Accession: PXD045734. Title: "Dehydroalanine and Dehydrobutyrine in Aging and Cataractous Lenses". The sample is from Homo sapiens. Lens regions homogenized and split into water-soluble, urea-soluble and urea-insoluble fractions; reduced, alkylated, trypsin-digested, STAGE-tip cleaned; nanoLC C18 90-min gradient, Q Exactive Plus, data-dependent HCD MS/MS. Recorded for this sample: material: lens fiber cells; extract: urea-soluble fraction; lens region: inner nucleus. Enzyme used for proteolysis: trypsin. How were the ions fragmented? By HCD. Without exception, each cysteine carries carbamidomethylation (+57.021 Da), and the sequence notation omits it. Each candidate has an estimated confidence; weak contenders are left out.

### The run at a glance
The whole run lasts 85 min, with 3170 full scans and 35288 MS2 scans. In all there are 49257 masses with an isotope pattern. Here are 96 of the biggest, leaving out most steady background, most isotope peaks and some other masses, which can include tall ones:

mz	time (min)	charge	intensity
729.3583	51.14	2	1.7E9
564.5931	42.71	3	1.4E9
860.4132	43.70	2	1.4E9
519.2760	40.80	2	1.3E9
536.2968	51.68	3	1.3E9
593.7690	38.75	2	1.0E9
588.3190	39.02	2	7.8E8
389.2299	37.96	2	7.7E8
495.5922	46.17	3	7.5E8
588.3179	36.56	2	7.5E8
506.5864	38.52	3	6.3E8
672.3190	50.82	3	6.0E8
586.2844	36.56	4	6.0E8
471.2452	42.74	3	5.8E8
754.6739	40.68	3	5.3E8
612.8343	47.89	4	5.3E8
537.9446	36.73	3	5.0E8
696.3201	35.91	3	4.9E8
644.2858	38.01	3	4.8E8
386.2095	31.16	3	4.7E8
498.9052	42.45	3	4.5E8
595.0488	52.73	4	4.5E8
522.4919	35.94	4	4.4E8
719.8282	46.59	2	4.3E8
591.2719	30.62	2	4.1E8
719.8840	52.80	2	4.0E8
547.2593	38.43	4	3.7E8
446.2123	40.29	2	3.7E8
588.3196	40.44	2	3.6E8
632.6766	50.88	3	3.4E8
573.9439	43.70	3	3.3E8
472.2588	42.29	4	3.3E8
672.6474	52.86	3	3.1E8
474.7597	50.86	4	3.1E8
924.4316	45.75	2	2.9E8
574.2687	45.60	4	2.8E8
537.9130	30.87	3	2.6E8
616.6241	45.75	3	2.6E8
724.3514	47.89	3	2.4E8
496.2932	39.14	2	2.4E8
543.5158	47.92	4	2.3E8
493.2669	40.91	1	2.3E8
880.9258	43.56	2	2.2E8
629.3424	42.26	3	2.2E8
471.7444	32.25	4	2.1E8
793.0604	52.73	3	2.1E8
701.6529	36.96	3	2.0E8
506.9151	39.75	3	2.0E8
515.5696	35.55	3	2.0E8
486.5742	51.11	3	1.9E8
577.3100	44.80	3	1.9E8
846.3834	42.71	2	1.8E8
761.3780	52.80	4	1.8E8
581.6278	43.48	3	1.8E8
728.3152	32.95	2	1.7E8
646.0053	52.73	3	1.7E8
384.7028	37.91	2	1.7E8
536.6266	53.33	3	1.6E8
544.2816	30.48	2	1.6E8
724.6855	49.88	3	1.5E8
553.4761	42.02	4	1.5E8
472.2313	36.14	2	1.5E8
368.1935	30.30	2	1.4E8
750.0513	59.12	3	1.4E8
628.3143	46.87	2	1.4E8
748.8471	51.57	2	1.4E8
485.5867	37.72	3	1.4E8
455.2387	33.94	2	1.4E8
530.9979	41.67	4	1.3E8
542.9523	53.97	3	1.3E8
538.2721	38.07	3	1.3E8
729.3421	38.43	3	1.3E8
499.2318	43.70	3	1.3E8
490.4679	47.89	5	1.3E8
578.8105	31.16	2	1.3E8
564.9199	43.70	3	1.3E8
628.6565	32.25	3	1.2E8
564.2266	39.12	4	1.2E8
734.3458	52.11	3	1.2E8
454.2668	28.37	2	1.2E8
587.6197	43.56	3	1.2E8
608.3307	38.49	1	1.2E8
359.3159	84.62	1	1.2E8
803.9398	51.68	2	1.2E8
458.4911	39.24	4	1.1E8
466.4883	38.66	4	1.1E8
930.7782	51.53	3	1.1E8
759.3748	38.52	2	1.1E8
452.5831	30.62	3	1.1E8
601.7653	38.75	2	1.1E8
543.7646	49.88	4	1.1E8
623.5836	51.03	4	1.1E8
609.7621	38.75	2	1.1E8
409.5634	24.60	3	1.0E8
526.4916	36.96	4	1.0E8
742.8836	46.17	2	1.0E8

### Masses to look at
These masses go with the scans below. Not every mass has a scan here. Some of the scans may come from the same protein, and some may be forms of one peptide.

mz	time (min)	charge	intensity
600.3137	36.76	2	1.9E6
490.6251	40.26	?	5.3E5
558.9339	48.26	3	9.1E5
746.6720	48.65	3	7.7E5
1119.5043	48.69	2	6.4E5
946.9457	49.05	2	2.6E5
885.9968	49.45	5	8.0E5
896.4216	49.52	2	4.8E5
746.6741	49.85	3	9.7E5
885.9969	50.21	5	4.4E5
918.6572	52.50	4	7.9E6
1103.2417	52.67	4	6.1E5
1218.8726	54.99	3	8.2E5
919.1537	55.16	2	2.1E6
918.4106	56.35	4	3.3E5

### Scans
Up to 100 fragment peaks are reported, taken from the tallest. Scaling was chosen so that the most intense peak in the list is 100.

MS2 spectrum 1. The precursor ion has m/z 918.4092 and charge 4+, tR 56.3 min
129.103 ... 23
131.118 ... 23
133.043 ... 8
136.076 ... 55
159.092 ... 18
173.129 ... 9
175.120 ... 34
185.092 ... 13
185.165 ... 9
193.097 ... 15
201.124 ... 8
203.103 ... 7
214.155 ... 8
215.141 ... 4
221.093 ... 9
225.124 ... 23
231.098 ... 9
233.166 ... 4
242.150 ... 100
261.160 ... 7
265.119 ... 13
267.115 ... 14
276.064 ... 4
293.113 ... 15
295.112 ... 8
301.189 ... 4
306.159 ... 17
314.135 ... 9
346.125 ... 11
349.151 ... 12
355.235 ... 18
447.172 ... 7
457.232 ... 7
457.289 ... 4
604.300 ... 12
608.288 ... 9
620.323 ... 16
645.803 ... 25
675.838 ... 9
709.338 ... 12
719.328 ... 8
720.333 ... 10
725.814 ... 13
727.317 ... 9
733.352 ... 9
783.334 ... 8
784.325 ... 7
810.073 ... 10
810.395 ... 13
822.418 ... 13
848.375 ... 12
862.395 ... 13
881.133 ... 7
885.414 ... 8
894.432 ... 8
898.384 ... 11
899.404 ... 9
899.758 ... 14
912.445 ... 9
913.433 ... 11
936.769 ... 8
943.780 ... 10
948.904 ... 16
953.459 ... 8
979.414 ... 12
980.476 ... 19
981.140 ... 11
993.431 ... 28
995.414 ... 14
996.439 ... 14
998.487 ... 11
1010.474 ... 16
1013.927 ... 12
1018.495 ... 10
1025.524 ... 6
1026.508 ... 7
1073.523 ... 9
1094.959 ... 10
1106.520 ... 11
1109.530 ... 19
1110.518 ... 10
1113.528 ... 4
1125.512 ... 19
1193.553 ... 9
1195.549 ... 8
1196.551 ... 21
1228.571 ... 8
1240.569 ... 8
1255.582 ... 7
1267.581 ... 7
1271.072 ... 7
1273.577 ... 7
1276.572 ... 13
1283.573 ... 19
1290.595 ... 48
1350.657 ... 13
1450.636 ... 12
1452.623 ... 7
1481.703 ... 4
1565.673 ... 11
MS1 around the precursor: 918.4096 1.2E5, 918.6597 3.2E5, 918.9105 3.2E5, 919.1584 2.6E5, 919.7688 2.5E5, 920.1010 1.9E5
Peptide: IQIFEKGDFSGQMYETTEDCPSIM(+15.99)EQFHMR
Confidence in the match: 55%
Protein: Gamma-crystallin S (CRYGS, P22914), if the peptide is right
Peak assignments: 133.04 immonium C(cam) | 136.08 immonium Y | 175.12 y1 | 214.16 a2 | 225.12 b2-NH3 | 242.15 b2 | 306.16 y2 | 346.13 int. TED | 355.24 b3 | 447.17 int. TTED | 675.84 b12^2 | 1013.93 y16^2 | 1273.58 y10-H2O | 1350.66 b12 | 1481.70 b13
Probable co-eluting peptide: LPSNVDQSALSCSLSADGMLTFCGPK (3+), giving 301.19 y3 | 608.29 y5 | 709.34 y6 | 822.42 y7 | 912.45 b9 | 953.46 y8 | 1010.47 y9 | 1025.52 b10 | 1125.51 y10 | 1196.55 y11 | 1283.57 y12

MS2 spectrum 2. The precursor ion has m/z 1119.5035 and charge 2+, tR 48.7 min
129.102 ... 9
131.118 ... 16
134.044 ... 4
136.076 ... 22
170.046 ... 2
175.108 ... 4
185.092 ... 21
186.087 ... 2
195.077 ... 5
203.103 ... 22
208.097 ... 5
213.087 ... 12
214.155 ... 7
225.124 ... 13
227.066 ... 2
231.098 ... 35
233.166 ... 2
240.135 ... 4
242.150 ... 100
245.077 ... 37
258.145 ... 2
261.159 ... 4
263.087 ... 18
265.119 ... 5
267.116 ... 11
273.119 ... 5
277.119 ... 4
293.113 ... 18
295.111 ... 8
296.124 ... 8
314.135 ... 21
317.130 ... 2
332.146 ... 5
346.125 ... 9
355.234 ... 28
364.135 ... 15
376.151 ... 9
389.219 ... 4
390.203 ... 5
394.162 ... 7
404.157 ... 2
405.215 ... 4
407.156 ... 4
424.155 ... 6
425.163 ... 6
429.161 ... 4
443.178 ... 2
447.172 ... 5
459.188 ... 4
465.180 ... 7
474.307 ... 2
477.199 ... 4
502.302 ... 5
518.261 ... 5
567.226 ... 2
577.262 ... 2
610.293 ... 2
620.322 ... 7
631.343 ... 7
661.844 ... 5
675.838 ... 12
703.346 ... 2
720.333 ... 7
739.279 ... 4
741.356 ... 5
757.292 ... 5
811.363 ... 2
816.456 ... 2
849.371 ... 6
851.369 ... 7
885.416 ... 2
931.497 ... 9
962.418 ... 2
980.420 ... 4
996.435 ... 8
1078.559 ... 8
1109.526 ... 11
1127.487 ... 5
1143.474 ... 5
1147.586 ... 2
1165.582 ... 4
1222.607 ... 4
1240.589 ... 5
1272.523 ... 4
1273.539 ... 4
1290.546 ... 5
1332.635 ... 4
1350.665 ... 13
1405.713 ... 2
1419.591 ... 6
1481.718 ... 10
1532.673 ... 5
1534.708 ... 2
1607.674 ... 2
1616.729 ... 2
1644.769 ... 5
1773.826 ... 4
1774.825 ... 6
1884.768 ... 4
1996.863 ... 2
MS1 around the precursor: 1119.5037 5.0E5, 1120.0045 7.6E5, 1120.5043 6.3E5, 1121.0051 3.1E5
Peptide: IQIFEKGDFSGQMYETTED
Confidence in the match: 99%
Protein: Gamma-crystallin S (CRYGS, P22914)
Peak assignments: 134.04 y1 | 136.08 immonium Y | 175.11 int. TT-CO | 185.09 int. TT-H2O | 186.09 int. GQ | 203.10 int. TT | 213.09 int. ET-H2O | 214.16 a2 | 225.12 b2-NH3 | 231.10 int. ET | 233.17 int. IF-CO | 240.14 int. EK-H2O | 242.15 b2 | 245.08 y2-H2O | 258.15 int. EK | 261.16 int. IF | 263.09 y2 | 265.12 int. YE-CO | 267.12 int. MY-CO | 273.12 int. SGQ | 277.12 int. FE | 293.11 int. YE | 295.11 int. MY | 314.14 int. ETT-H2O | 317.13 int. GQM | 332.15 int. ETT | 346.13 y3-H2O | 355.23 b3 | 364.14 y3 | 376.15 int. YET-H2O | 389.22 int. QIF | 390.20 int. IFE | 394.16 int. YET | 404.16 int. SGQM | 405.22 int. FEK | 407.16 int. GDFS | 424.16 int. MYE | 447.17 y4-H2O | 465.18 y4 | 474.31 a4 | 502.30 b4 | 518.26 int. QIFE | 631.34 b5 | 675.84 b12^2 | 739.28 y6-H2O | 741.36 b13^2 | 757.29 y6 | 816.46 b7 | 931.50 b8 | 1078.56 b9 | 1147.59 b10-H2O | 1165.58 b10 | 1222.61 b11 | 1332.64 b12-H2O | 1350.67 b12 | 1481.72 b13 | 1607.67 y14 | 1644.77 b14 | 1773.83 b15 | 1774.83 b15 isotope | 1996.86 y17

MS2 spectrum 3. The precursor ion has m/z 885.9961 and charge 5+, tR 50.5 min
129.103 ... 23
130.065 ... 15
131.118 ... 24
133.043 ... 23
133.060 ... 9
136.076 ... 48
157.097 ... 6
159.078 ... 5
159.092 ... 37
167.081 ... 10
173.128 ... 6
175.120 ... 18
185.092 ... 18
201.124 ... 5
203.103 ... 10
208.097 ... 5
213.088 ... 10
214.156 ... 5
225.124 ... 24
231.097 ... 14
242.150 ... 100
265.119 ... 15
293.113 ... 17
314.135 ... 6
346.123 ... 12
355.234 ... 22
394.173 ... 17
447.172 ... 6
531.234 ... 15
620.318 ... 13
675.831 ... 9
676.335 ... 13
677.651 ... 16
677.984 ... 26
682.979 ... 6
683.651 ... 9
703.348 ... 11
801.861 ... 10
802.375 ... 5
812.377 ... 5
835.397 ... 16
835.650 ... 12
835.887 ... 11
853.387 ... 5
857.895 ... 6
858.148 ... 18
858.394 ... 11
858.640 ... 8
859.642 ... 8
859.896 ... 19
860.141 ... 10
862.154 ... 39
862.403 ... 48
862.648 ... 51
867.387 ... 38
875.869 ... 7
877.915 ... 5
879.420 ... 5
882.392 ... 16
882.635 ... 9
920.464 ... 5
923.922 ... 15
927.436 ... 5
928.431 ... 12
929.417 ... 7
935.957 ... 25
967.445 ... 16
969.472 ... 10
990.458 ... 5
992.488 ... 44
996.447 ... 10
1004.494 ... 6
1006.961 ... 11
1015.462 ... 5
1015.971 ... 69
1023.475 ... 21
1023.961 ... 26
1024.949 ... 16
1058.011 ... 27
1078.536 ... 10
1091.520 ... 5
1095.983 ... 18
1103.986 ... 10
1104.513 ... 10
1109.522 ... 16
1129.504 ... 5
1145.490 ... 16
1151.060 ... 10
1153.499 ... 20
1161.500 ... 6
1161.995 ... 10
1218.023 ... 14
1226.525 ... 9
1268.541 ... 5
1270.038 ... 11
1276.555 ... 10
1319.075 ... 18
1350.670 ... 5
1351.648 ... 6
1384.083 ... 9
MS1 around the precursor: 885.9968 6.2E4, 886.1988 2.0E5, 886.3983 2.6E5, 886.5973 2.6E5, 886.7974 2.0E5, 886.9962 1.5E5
Relative to scan 2, this peptide measures about 2187.95 Da heavier. The peaks in common include that scan's b2, b3, b9, b12 and b12^2.
Peptide: IQIFEKGDFSGQM(+15.99)YETTEDCPSIMEQ(+0.98)FHMREIHSCK
Confidence in the match: 80%
Protein: Gamma-crystallin S (CRYGS, P22914), if the peptide is right
Peak assignments: 129.10 y1-H2O | 133.04 immonium C(cam) | 136.08 immonium Y | 214.16 a2 | 225.12 b2-NH3 | 242.15 b2 | 346.12 int. TED | 355.23 b3 | 394.17 y3 | 447.17 int. TTED | 531.23 y4 | 675.83 b12^2 | 676.34 b12^2 isotope | 677.65 y16^3 | 677.98 y16^3 isotope | 801.86 y12^2 | 867.39 y13^2 | 882.39 prec-H2O^5 | 923.92 y14^2 | 967.45 y15^2 | 996.45 b17^2 | 1006.96 y16-H2O^2 | 1015.97 y16^2 | 1078.54 b9 | 1095.98 y17^2 | 1153.50 y18^2 | 1218.02 y19^2 | 1268.54 y20^2 | 1319.08 y21^2 | 1350.67 b12

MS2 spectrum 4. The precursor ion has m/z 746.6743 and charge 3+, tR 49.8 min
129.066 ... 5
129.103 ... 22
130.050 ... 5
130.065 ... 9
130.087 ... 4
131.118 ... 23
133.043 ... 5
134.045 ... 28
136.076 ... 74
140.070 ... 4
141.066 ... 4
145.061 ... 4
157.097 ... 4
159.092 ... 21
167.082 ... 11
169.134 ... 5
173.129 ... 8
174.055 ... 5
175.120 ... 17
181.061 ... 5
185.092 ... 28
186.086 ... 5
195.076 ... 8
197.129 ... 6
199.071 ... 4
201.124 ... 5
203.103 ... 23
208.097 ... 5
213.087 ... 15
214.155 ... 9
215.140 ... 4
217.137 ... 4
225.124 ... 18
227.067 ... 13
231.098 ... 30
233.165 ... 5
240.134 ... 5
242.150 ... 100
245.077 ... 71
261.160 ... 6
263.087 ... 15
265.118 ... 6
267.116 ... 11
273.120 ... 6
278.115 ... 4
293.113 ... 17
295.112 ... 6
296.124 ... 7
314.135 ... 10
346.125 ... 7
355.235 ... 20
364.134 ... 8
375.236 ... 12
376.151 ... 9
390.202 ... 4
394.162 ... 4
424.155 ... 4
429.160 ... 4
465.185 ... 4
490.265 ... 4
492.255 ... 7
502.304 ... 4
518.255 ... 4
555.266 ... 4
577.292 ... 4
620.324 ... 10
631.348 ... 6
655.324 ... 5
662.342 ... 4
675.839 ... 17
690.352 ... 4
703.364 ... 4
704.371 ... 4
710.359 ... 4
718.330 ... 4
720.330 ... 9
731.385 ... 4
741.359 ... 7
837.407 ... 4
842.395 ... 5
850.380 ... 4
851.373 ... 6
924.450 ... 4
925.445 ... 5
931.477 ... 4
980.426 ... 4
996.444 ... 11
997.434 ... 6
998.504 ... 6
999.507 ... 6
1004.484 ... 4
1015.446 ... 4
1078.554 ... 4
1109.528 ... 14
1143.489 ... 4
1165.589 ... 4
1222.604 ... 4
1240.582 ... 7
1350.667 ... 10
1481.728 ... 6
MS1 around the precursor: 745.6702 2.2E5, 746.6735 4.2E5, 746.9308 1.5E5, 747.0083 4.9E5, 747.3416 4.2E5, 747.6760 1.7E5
The same neutral mass as scan 2, at another charge. Shared peaks include scan 2's b12, b12^2, b13, b13^2, y1, y2, y3 and y4.
Peptide: IQIFEKGDFSGQMYETTED
Confidence in the match: 99%
Protein: Gamma-crystallin S (CRYGS, P22914)
Peak assignments: 134.05 y1 | 136.08 immonium Y | 145.06 int. SG | 185.09 int. TT-H2O | 186.09 int. GQ | 203.10 int. TT | 213.09 int. ET-H2O | 214.16 a2 | 225.12 b2-NH3 | 231.10 int. ET | 233.17 int. IF-CO | 242.15 b2 | 245.08 y2-H2O | 261.16 int. IF | 263.09 y2 | 265.12 int. YE-CO | 267.12 int. MY-CO | 273.12 int. SGQ | 293.11 int. YE | 295.11 int. MY | 346.13 y3-H2O | 355.24 b3 | 364.13 y3 | 376.15 int. YET-H2O | 390.20 int. IFE | 394.16 int. YET | 424.16 int. MYE | 465.19 y4 | 502.30 b4 | 631.35 b5 | 675.84 b12^2 | 741.36 b13^2 | 931.48 b8 | 1078.55 b9 | 1165.59 b10 | 1222.60 b11 | 1350.67 b12 | 1481.73 b13

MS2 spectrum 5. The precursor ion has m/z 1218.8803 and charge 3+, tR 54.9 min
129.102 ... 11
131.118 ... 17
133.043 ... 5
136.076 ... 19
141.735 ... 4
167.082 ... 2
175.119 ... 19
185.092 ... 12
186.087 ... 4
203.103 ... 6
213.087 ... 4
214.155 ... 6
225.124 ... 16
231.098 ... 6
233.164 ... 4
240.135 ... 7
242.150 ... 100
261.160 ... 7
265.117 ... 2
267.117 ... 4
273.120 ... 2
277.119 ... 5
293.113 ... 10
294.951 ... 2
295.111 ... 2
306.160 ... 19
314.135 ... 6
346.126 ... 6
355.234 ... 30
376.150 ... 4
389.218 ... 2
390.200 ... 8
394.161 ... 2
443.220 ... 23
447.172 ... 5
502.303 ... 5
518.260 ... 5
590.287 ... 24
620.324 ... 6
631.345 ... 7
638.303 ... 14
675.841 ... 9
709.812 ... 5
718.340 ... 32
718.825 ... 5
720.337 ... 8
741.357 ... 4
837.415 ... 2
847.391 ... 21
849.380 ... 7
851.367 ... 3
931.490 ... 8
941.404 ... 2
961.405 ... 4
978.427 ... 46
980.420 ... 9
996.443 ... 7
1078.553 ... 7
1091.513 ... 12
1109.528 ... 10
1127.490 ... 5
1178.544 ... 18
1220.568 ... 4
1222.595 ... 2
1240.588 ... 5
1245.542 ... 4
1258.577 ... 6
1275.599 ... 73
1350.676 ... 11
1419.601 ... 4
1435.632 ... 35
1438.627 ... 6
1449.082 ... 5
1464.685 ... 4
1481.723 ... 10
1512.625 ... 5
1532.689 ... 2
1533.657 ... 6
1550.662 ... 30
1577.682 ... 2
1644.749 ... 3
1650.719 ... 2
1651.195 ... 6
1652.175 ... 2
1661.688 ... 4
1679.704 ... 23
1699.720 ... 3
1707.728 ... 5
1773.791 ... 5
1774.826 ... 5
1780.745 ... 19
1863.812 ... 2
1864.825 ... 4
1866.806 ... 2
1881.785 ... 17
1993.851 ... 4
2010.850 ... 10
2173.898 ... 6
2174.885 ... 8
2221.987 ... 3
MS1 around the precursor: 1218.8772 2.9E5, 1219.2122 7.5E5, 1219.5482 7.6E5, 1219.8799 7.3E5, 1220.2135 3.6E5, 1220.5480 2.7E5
Against scan 4, this peptide measures about 1416.62 Da heavier. Shared peaks include that scan's b5, b8, b9, b11, b12, b12^2, b13 and b13^2. Moved by the same mass: that scan's y1 to 1550.66 (y12 here), y2 to 1679.70 (y13 here), y3 to 1780.75 (y14 here), y4 to 1881.79 (y15 here).
Peptide: IQIFEKGDFSGQMYETTEDCPSIMEQFHMR
Confidence in the match: 99%
Protein: Gamma-crystallin S (CRYGS, P22914)
Peak assignments: 133.04 immonium C(cam) | 136.08 immonium Y | 167.08 int. PS-H2O | 175.12 y1 | 185.09 int. PS | 186.09 int. GQ | 203.10 int. TT | 213.09 int. ET-H2O | 214.16 a2 | 225.12 b2-NH3 | 231.10 int. ET | 233.16 int. IF-CO | 242.15 b2 | 261.16 int. IF | 265.12 int. YE-CO | 267.12 int. MY-CO | 273.12 int. SGQ | 277.12 int. FE | 293.11 int. YE | 295.11 int. MY | 306.16 y2 | 346.13 int. TED | 355.23 b3 | 376.15 int. YET-H2O | 389.22 int. QIF | 390.20 int. IFE | 394.16 int. YET | 443.22 y3 | 447.17 int. TTED | 502.30 b4 | 518.26 int. QIFE | 590.29 y4 | 631.35 b5 | 638.30 y10^2 | 675.84 b12^2 | 709.81 y11-NH3^2 | 718.34 y5 | 741.36 b13^2 | 847.39 y6 | 931.49 b8 | 941.40 y15^2 | 961.41 y7-NH3 | 978.43 y7 | 1078.55 b9 | 1091.51 y8 | 1178.54 y9 | 1222.60 b11 | 1258.58 y10-NH3 | 1275.60 y10 | 1350.68 b12 | 1435.63 y11 | 1464.69 b13-NH3 | 1481.72 b13 | 1512.63 y25^2 | 1550.66 y12 | 1661.69 y13-H2O | 1679.70 y13 | 1773.79 b15 | 1780.75 y14 | 1881.79 y15 | 2010.85 y16 | 2173.90 y17 | 2174.89 y17 isotope

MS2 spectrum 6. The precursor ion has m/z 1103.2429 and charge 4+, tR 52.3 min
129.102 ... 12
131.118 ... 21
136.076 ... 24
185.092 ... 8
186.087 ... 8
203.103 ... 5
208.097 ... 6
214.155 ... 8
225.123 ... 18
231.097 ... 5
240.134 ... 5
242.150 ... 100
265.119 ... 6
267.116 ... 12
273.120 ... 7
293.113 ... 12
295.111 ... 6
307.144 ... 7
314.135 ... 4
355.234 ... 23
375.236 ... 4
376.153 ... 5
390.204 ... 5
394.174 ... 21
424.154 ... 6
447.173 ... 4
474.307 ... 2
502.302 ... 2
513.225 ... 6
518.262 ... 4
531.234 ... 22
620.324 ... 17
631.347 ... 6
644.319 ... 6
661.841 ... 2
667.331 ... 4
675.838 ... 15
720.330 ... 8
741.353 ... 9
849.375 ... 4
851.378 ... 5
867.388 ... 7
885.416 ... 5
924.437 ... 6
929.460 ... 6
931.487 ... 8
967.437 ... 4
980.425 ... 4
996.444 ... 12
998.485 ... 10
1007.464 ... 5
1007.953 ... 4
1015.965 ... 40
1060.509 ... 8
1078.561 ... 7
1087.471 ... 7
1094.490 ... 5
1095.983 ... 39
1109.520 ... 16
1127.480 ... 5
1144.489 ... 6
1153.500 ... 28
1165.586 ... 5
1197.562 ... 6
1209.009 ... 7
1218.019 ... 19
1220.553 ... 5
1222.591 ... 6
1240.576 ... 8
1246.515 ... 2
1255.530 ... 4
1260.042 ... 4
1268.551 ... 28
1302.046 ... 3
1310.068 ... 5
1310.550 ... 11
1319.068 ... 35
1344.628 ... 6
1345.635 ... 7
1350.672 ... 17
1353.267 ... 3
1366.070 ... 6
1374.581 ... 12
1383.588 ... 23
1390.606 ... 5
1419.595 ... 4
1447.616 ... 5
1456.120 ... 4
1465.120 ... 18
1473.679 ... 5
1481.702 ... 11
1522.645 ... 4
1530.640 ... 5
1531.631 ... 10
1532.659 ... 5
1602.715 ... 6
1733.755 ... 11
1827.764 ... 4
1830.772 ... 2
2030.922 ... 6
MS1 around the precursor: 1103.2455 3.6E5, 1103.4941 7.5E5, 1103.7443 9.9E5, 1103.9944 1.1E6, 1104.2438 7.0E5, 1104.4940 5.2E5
Against scan 5, the neutral mass is about 755.32 Da heavier. Shared peaks include scan 5's b4, b5, b8, b9, b12, b12^2, b13 and b13^2. Moved by the same mass, divided by the ion's charge: scan 5's y5 to 1473.68 (y11 here), y6 to 1602.72 (y12 here), y7 to 1733.76 (y13 here), y10 to 2030.92 (y16 here), y10^2 to 1015.97 (y16^2 here).
Peptide: IQIFEKGDFSGQMYETTEDCPSIMEQ(+0.98)FHMREIHSCK
Confidence in the match: 98%
Protein: Gamma-crystallin S (CRYGS, P22914)
Peak assignments: 129.10 y1-H2O | 136.08 immonium Y | 185.09 int. PS | 186.09 int. GQ | 203.10 int. TT | 214.16 a2 | 225.12 b2-NH3 | 231.10 int. ET | 242.15 b2 | 265.12 int. YE-CO | 267.12 int. MY-CO | 273.12 int. SGQ | 293.11 int. YE | 295.11 int. MY | 307.14 y2 | 355.23 b3 | 390.20 int. IFE | 394.17 y3 | 424.15 int. MYE | 447.17 int. TTED | 474.31 a4 | 502.30 b4 | 513.23 y4-H2O | 518.26 int. QIFE | 531.23 y4 | 631.35 b5 | 644.32 y5 | 667.33 b12-NH3^2 | 675.84 b12^2 | 741.35 b13^2 | 867.39 y13^2 | 929.46 y7 | 931.49 b8 | 967.44 y15^2 | 1007.46 y16-NH3^2 | 1015.97 y16^2 | 1060.51 y8 | 1078.56 b9 | 1087.47 y17-NH3^2 | 1095.98 y17^2 | 1144.49 y18-H2O^2 | 1153.50 y18^2 | 1165.59 b10 | 1197.56 y9 | 1209.01 y19-H2O^2 | 1218.02 y19^2 | 1268.55 y20^2 | 1310.07 y21-H2O^2 | 1310.55 y21-NH3^2 | 1319.07 y21^2 | 1344.63 y10 | 1345.64 y10 isotope | 1350.67 b12 | 1374.58 y22-H2O^2 | 1383.59 y22^2 | 1456.12 y23-H2O^2 | 1465.12 y23^2 | 1473.68 y11 | 1481.70 b13 | 1530.64 y24^2 | 1602.72 y12 | 1733.76 y13 | 2030.92 y16

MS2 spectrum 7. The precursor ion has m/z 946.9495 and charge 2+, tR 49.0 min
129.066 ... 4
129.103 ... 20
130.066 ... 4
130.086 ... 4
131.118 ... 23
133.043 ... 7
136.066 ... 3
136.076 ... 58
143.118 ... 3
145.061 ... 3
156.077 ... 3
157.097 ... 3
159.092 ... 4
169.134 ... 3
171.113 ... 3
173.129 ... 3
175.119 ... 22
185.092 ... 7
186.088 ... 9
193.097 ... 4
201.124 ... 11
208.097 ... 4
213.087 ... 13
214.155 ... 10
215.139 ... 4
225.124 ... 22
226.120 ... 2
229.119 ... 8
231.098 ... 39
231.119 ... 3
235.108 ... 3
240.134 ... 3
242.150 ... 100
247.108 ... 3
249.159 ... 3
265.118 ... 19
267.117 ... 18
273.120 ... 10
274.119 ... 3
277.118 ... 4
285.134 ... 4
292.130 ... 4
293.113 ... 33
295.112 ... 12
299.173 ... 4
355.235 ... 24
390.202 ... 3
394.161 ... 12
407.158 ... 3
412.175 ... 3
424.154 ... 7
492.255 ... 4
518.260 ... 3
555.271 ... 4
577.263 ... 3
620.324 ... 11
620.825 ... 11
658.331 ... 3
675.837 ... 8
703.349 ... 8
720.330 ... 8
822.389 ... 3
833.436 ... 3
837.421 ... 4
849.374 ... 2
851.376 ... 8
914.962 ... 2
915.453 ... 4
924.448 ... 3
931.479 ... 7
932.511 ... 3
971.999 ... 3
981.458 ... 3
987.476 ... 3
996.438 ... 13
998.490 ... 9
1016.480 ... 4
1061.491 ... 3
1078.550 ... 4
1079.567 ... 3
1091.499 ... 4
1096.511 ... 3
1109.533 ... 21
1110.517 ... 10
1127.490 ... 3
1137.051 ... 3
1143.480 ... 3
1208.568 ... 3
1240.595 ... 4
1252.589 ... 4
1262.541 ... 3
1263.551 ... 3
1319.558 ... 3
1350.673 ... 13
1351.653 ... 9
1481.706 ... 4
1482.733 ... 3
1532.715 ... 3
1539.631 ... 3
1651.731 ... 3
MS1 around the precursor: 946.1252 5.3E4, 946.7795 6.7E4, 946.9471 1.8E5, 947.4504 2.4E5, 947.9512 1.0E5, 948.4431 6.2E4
Against scan 2, the neutral mass is about 345.11 Da lighter. The peaks in common include that scan's b2, b3, b8, b9, b12, b12^2 and b13. Shifted by that mass: that scan's y6 to 412.18 (y3 here), y14 to 1262.54 (y11 here), y17 to 1651.73 (y14 here).
Peptide: IQIFEKGDFSGQMYET
Confidence in the match: 70%
Protein: Gamma-crystallin S (CRYGS, P22914), if the peptide is right
Peak assignments: 136.08 immonium Y | 214.16 a2 | 225.12 b2-NH3 | 231.10 y2-H2O | 242.15 b2 | 273.12 int. SGQ | 274.12 int. FSG-H2O | 292.13 int. FSG | 355.24 b3 | 390.20 int. IFE | 394.16 y3-H2O | 407.16 int. GDFS | 412.18 y3 | 424.15 int. MYE | 518.26 int. QIFE | 675.84 b12^2 | 931.48 b8 | 1078.55 b9 | 1262.54 y11 | 1263.55 y11 isotope | 1350.67 b12 | 1481.71 b13 | 1651.73 y14

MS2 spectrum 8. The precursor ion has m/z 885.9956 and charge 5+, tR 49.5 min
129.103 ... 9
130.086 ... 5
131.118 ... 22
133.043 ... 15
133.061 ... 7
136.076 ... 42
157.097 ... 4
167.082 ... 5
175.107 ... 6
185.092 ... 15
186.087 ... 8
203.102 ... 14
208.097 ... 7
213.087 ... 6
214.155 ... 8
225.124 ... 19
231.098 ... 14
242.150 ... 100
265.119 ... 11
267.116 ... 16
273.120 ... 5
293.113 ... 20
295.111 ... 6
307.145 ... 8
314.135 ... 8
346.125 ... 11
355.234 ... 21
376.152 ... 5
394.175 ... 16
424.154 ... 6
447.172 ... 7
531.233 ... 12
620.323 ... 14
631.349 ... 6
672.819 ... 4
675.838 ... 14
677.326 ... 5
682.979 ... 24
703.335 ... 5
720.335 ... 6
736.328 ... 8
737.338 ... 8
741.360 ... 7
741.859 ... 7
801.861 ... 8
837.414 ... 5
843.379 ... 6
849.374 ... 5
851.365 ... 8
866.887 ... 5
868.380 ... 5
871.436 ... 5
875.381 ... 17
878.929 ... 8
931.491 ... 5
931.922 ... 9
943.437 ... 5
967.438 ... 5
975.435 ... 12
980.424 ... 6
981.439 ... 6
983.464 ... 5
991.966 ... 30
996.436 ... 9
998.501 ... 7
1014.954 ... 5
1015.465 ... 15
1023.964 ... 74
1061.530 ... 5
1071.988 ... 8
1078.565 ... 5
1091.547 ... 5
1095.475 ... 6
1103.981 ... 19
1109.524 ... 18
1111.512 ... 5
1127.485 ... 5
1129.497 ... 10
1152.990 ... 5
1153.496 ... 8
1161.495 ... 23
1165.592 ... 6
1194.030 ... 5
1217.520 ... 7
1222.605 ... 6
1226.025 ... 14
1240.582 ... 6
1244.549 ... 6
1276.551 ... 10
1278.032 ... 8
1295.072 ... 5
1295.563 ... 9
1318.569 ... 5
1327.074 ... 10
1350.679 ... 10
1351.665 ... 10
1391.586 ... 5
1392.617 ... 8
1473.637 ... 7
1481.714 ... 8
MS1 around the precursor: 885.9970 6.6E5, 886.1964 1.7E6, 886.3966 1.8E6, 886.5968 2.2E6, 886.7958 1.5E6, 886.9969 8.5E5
Compared with scan 6, this peptide measures about 16.00 Da heavier. Recurring here: scan 6's b10, b12, b12^2, b13, b13^2, y2, y3 and y4. Moved by the same mass, divided by the ion's charge: scan 6's y13^2 to 875.38, y15^2 to 975.44, y16^2 to 1023.96, y17^2 to 1103.98, y18^2 to 1161.50.
Peptide: IQIFEKGDFSGQMYETTEDCPSIM(+15.99)EQ(+0.98)FHMREIHSCK
Confidence in the match: 95%
Protein: Gamma-crystallin S (CRYGS, P22914)
Peak assignments: 129.10 y1-H2O | 130.09 y1-NH3 | 133.04 immonium C(cam) | 136.08 immonium Y | 157.10 int. PS-CO | 167.08 int. PS-H2O | 175.11 int. TT-CO | 185.09 int. PS | 186.09 int. GQ | 203.10 int. TT | 213.09 int. ET-H2O | 214.16 a2 | 225.12 b2-NH3 | 231.10 int. ET | 242.15 b2 | 265.12 int. YE-CO | 267.12 int. MY-CO | 273.12 int. SGQ | 293.11 int. YE | 295.11 int. MY | 307.15 y2 | 346.13 int. TED | 355.23 b3 | 394.18 y3 | 424.15 int. MYE | 447.17 int. TTED | 531.23 y4 | 631.35 b5 | 672.82 y10^2 | 675.84 b12^2 | 682.98 y16^3 | 736.33 y17^3 | 737.34 y11^2 | 741.36 b13^2 | 741.86 b13^2 isotope | 801.86 y12^2 | 843.38 y13-CH4SO^2 | 851.37 y20^3 | 875.38 y13^2 | 931.49 b8 | 931.92 y14^2 | 943.44 y15-CH4SO^2 | 975.44 y15^2 | 991.97 y16-CH4SO^2 | 1014.95 y16-H2O^2 | 1015.47 y16-NH3^2 | 1023.96 y16^2 | 1061.53 b9-NH3 | 1071.99 y17-CH4SO^2 | 1078.57 b9 | 1095.48 y17-NH3^2 | 1103.98 y17^2 | 1129.50 y18-CH4SO^2 | 1152.99 y18-NH3^2 | 1153.50 y18-NH3^2 isotope | 1161.50 y18^2 | 1165.59 b10 | 1222.61 b11 | 1226.03 y19^2 | 1244.55 y20-CH4SO^2 | 1276.55 y20^2 | 1295.07 y21-CH4SO^2 | 1295.56 y21-CH4SO^2 isotope | 1327.07 y21^2 | 1350.68 b12 | 1391.59 y22^2 | 1481.71 b13

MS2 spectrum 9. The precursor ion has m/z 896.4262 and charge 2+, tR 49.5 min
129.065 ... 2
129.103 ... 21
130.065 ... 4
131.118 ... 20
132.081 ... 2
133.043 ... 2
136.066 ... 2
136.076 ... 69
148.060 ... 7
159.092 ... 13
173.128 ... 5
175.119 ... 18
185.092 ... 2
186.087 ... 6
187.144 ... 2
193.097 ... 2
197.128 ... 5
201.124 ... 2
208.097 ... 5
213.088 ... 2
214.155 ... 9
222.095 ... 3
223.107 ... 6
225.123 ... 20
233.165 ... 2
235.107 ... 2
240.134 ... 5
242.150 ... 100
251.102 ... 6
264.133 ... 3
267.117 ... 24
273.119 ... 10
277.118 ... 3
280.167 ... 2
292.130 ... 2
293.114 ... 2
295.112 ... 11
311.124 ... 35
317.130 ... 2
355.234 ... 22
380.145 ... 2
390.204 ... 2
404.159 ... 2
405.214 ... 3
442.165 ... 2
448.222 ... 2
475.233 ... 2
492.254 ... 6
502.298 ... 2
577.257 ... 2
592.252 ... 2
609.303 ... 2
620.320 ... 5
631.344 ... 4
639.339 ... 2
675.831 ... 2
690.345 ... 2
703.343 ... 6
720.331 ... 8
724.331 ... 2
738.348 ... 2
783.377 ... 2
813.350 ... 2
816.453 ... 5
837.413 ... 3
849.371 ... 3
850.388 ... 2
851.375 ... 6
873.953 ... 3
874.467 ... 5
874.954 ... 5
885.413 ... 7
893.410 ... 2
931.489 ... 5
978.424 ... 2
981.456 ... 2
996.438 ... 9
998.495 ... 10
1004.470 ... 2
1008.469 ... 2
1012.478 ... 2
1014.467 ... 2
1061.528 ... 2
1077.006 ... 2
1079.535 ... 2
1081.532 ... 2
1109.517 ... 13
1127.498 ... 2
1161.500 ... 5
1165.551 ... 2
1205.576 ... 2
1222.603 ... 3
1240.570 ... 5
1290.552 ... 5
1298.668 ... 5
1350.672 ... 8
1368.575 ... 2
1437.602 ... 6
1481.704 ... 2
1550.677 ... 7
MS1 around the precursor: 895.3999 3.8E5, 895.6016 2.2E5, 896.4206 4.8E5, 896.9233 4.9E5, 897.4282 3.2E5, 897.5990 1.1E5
Against scan 2, this peptide measures about 446.15 Da lighter. The peaks in common include scan 2's b4, b5, b7, b8, b11, b12, b12^2 and b13. Shifted by that mass: that scan's y14 to 1161.50 (y10 here), y17 to 1550.68 (y13 here).
Peptide: IQIFEKGDFSGQMYE
Confidence in the match: 99%
Protein: Gamma-crystallin S (CRYGS, P22914)
Peak assignments: 136.08 immonium Y | 148.06 y1 | 186.09 int. GQ | 214.16 a2 | 225.12 b2-NH3 | 235.11 int. FS | 242.15 b2 | 267.12 int. MY-CO | 273.12 int. SGQ | 277.12 int. FE | 292.13 int. FSG | 293.11 y2-H2O | 295.11 int. MY | 311.12 y2 | 317.13 int. GQM | 355.23 b3 | 390.20 int. IFE | 404.16 int. SGQM | 405.21 int. FEK | 442.17 y3 | 448.22 int. KGDF | 502.30 b4 | 631.34 b5 | 675.83 b12^2 | 816.45 b7 | 931.49 b8 | 1061.53 b9-NH3 | 1161.50 y10 | 1205.58 b11-NH3 | 1222.60 b11 | 1350.67 b12 | 1437.60 y12 | 1481.70 b13 | 1550.68 y13

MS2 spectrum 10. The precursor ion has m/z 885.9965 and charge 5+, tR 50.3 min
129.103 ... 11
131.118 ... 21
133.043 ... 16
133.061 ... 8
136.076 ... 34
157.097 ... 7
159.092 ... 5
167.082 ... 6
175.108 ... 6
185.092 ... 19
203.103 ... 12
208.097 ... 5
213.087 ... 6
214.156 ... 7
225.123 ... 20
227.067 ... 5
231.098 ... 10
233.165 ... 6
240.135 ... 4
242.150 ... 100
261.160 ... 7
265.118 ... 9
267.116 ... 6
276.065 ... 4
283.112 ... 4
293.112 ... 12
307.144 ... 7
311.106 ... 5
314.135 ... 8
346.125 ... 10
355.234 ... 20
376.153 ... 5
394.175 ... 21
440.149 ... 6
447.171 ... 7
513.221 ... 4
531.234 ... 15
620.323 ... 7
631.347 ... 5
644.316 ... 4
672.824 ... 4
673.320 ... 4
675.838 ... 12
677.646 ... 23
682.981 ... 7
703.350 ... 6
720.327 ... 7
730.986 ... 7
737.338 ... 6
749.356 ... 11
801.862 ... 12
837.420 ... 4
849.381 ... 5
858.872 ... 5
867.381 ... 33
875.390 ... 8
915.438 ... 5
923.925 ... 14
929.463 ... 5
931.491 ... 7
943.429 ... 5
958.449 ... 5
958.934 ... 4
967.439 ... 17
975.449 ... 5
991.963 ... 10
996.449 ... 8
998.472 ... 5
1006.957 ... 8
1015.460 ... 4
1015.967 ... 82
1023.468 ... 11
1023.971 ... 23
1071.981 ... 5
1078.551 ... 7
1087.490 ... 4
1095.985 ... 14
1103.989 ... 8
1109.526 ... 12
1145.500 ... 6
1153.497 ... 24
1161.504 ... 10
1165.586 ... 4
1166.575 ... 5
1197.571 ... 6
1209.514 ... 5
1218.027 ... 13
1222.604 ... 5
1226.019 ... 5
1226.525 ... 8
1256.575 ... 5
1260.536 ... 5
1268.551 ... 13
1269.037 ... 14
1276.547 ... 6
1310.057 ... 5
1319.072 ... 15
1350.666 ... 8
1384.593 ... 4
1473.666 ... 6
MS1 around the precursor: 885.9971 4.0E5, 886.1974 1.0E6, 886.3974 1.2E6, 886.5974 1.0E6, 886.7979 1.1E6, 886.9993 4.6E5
Same precursor as scan 8. A modification may sit on another residue here, which would move the fragments between the two sites. Shared peaks include that scan's b12, b12^2, y2, y3, y4, y10^2, y11^2 and y12^2.
Peptide: IQIFEKGDFSGQM(+15.99)YETTEDCPSIMEQ(+0.98)FHMREIHSCK
Confidence in the match: 98%
Protein: Gamma-crystallin S (CRYGS, P22914)
Peak assignments: 129.10 y1-H2O | 133.04 immonium C(cam) | 136.08 immonium Y | 157.10 int. PS-CO | 167.08 int. PS-H2O | 175.11 int. TT-CO | 185.09 int. PS | 203.10 int. TT | 213.09 int. ET-H2O | 214.16 a2 | 225.12 b2-NH3 | 231.10 int. ET | 233.17 int. IF-CO | 242.15 b2 | 261.16 int. IF | 265.12 int. YE-CO | 276.07 int. DC | 283.11 int. M(+15.99)Y-CO | 293.11 int. YE | 307.14 y2 | 311.11 int. M(+15.99)Y | 346.13 int. TED | 355.23 b3 | 394.18 y3 | 440.15 int. M(+15.99)YE | 447.17 int. TTED | 513.22 y4-H2O | 531.23 y4 | 631.35 b5 | 644.32 y5 | 672.82 y10^2 | 673.32 y10^2 isotope | 675.84 b12^2 | 677.65 y16^3 | 730.99 y17^3 | 737.34 y11^2 | 749.36 b13^2 | 801.86 y12^2 | 858.87 y13-NH3^2 | 867.38 y13^2 | 923.93 y14^2 | 929.46 y7 | 931.49 b8 | 958.45 y15-H2O^2 | 958.93 y15-NH3^2 | 967.44 y15^2 | 996.45 b17^2 | 1006.96 y16-H2O^2 | 1015.97 y16^2 | 1078.55 b9 | 1095.99 y17^2 | 1153.50 y18^2 | 1165.59 b10 | 1197.57 y9 | 1209.51 y19-NH3^2 | 1218.03 y19^2 | 1222.60 b11 | 1268.55 y20^2 | 1310.06 y21-H2O^2 | 1319.07 y21^2 | 1350.67 b12 | 1473.67 y11

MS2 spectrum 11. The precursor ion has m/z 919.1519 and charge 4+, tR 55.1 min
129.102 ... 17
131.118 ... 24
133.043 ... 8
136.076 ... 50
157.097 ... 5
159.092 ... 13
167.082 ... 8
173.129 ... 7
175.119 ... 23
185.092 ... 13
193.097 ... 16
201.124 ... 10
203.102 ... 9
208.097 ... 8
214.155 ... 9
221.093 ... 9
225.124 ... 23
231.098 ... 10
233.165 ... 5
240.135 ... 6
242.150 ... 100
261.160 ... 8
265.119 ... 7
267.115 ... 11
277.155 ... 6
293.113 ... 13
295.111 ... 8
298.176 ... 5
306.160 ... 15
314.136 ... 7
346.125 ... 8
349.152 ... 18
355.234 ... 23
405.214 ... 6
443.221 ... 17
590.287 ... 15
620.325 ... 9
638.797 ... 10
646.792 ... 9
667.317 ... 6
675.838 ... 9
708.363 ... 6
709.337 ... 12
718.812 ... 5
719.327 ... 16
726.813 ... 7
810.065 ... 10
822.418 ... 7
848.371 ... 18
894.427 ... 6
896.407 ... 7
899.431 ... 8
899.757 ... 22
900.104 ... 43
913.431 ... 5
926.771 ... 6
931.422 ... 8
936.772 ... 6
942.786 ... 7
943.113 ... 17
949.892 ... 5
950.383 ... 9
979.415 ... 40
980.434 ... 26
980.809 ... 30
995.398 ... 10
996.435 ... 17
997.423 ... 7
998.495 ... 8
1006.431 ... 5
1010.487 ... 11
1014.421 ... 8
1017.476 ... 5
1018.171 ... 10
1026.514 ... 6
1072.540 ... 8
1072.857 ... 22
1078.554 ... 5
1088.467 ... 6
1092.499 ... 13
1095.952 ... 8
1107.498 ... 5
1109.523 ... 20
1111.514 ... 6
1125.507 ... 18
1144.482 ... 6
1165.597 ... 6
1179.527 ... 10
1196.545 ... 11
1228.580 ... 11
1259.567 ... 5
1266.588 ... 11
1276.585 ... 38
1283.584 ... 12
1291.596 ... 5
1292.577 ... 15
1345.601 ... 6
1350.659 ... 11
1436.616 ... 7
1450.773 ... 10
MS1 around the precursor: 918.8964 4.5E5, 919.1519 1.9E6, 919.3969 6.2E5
Peptide: IQIFEKGDFSGQMYETTEDCPSIM(+15.99)EQ(+0.98)FHMR as its M+2 isotope
Confidence in the match: 90%
Protein: Gamma-crystallin S (CRYGS, P22914)
Peak assignments: 133.04 immonium C(cam) | 136.08 immonium Y | 175.12 y1 | 214.16 a2 | 225.12 b2-NH3 | 242.15 b2 | 298.18 int. PSI | 306.16 y2 | 346.13 int. TED | 355.23 b3 | 405.21 int. FEK | 443.22 y3 | 590.29 y4 | 646.79 y10^2 | 675.84 b12^2 | 719.33 y5 | 726.81 y11^2 | 848.37 y6 | 949.89 y15^2 | 995.40 y7 | 1014.42 y16^2 | 1078.55 b9 | 1095.95 y17^2 | 1165.60 b10 | 1228.58 y10-CH4SO | 1292.58 y10 | 1350.66 b12

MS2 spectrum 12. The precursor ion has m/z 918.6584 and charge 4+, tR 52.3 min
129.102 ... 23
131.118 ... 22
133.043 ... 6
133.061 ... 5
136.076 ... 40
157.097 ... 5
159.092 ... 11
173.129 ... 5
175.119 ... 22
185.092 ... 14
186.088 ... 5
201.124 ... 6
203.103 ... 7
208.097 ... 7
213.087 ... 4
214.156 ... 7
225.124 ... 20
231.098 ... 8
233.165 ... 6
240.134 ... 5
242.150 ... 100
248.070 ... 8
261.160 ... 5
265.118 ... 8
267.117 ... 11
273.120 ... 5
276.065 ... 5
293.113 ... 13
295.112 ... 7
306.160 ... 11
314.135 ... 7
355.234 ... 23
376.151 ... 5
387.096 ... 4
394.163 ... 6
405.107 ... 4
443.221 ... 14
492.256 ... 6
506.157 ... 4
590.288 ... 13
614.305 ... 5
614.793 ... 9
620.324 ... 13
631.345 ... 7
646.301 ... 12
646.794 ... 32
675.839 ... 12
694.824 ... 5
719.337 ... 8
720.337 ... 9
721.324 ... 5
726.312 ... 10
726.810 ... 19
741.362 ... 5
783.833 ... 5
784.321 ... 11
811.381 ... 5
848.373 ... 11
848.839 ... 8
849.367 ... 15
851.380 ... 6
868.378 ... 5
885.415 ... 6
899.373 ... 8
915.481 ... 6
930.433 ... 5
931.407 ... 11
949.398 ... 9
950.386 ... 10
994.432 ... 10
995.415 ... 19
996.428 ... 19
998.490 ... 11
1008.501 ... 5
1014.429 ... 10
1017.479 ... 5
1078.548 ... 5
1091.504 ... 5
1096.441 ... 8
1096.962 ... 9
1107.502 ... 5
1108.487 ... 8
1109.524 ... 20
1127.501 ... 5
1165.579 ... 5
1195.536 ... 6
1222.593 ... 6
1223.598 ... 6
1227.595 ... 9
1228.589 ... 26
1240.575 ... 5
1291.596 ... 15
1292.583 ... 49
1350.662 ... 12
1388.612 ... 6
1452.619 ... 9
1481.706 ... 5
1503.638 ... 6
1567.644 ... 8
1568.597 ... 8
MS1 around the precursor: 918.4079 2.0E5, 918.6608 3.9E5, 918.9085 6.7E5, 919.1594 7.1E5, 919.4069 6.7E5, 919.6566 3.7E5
Against scan 8, this peptide measures about 754.34 Da lighter. Shared peaks include scan 8's b5, b9, b10, b11, b12, b12^2, b13 and b13^2. Shifted by that mass, divided by the ion's charge: scan 8's y16^2 to 646.79 (y10^2 here), y17^2 to 726.81 (y11^2 here), y18^2 to 784.32 (y12^2 here), y19^2 to 848.84 (y13^2 here), y20^2 to 899.37 (y14^2 here).
Peptide: IQIFEKGDFSGQMYETTEDCPSIM(+15.99)EQ(+0.98)FHMR
Confidence in the match: 99%
Protein: Gamma-crystallin S (CRYGS, P22914)
Peak assignments: 133.04 immonium C(cam) | 136.08 immonium Y | 157.10 int. PS-CO | 173.13 int. SI-CO | 175.12 y1 | 185.09 int. PS | 186.09 int. GQ | 201.12 int. SI | 203.10 int. TT | 213.09 int. ET-H2O | 214.16 a2 | 225.12 b2-NH3 | 231.10 int. ET | 233.17 int. IF-CO | 242.15 b2 | 248.07 int. DC-CO | 261.16 int. IF | 265.12 int. YE-CO | 267.12 int. MY-CO | 273.12 int. SGQ | 276.07 int. DC | 293.11 int. YE | 295.11 int. MY | 306.16 y2 | 355.23 b3 | 376.15 int. YET-H2O | 387.10 int. EDC-H2O | 394.16 int. YET | 405.11 int. EDC | 443.22 y3 | 506.16 int. TEDC | 590.29 y4 | 614.79 y10-CH4SO^2 | 631.35 b5 | 646.79 y10^2 | 675.84 b12^2 | 719.34 y5 | 726.81 y11^2 | 741.36 b13^2 | 784.32 y12^2 | 848.37 y6 | 848.84 y13^2 | 899.37 y14^2 | 931.41 y7-CH4SO | 995.42 y7 | 1014.43 y16^2 | 1078.55 b9 | 1108.49 y8 | 1165.58 b10 | 1195.54 y9 | 1222.59 b11 | 1223.60 b11 isotope | 1292.58 y10 | 1350.66 b12 | 1388.61 y11-CH4SO | 1452.62 y11 | 1481.71 b13 | 1503.64 y12-CH4SO | 1567.64 y12

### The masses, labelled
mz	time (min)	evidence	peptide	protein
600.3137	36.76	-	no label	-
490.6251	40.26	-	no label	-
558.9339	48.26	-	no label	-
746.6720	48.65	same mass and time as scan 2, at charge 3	IQIFEKGDFSGQMYETTED	CRYGS
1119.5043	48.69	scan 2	IQIFEKGDFSGQMYETTED	CRYGS
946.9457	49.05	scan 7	IQIFEKGDFSGQMYET (uncertain)	CRYGS, if the peptide is right
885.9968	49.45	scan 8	IQIFEKGDFSGQMYETTEDCPSIM(+15.99)EQ(+0.98)FHMREIHSCK	CRYGS
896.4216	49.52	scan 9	IQIFEKGDFSGQMYE	CRYGS
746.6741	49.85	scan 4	IQIFEKGDFSGQMYETTED	CRYGS
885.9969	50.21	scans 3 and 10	IQIFEKGDFSGQM(+15.99)YETTEDCPSIMEQ(+0.98)FHMREIHSCK	CRYGS
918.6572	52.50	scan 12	IQIFEKGDFSGQMYETTEDCPSIM(+15.99)EQ(+0.98)FHMR	CRYGS
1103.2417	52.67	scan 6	IQIFEKGDFSGQMYETTEDCPSIMEQ(+0.98)FHMREIHSCK	CRYGS
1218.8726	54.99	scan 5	IQIFEKGDFSGQMYETTEDCPSIMEQFHMR	CRYGS
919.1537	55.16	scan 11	IQIFEKGDFSGQMYETTEDCPSIM(+15.99)EQ(+0.98)FHMR as its M+2 isotope	CRYGS
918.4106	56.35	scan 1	IQIFEKGDFSGQMYETTEDCPSIM(+15.99)EQFHMR (uncertain)	CRYGS, if the peptide is right

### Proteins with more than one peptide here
- Scans 2, 4, 5, 6, 8, 9, 10, 11 and 12: 4 peptides of Gamma-crystallin S (CRYGS, P22914). These scans cover residues 96-131 of its 178 residues. Scans 1, 3 and 7 may belong here too.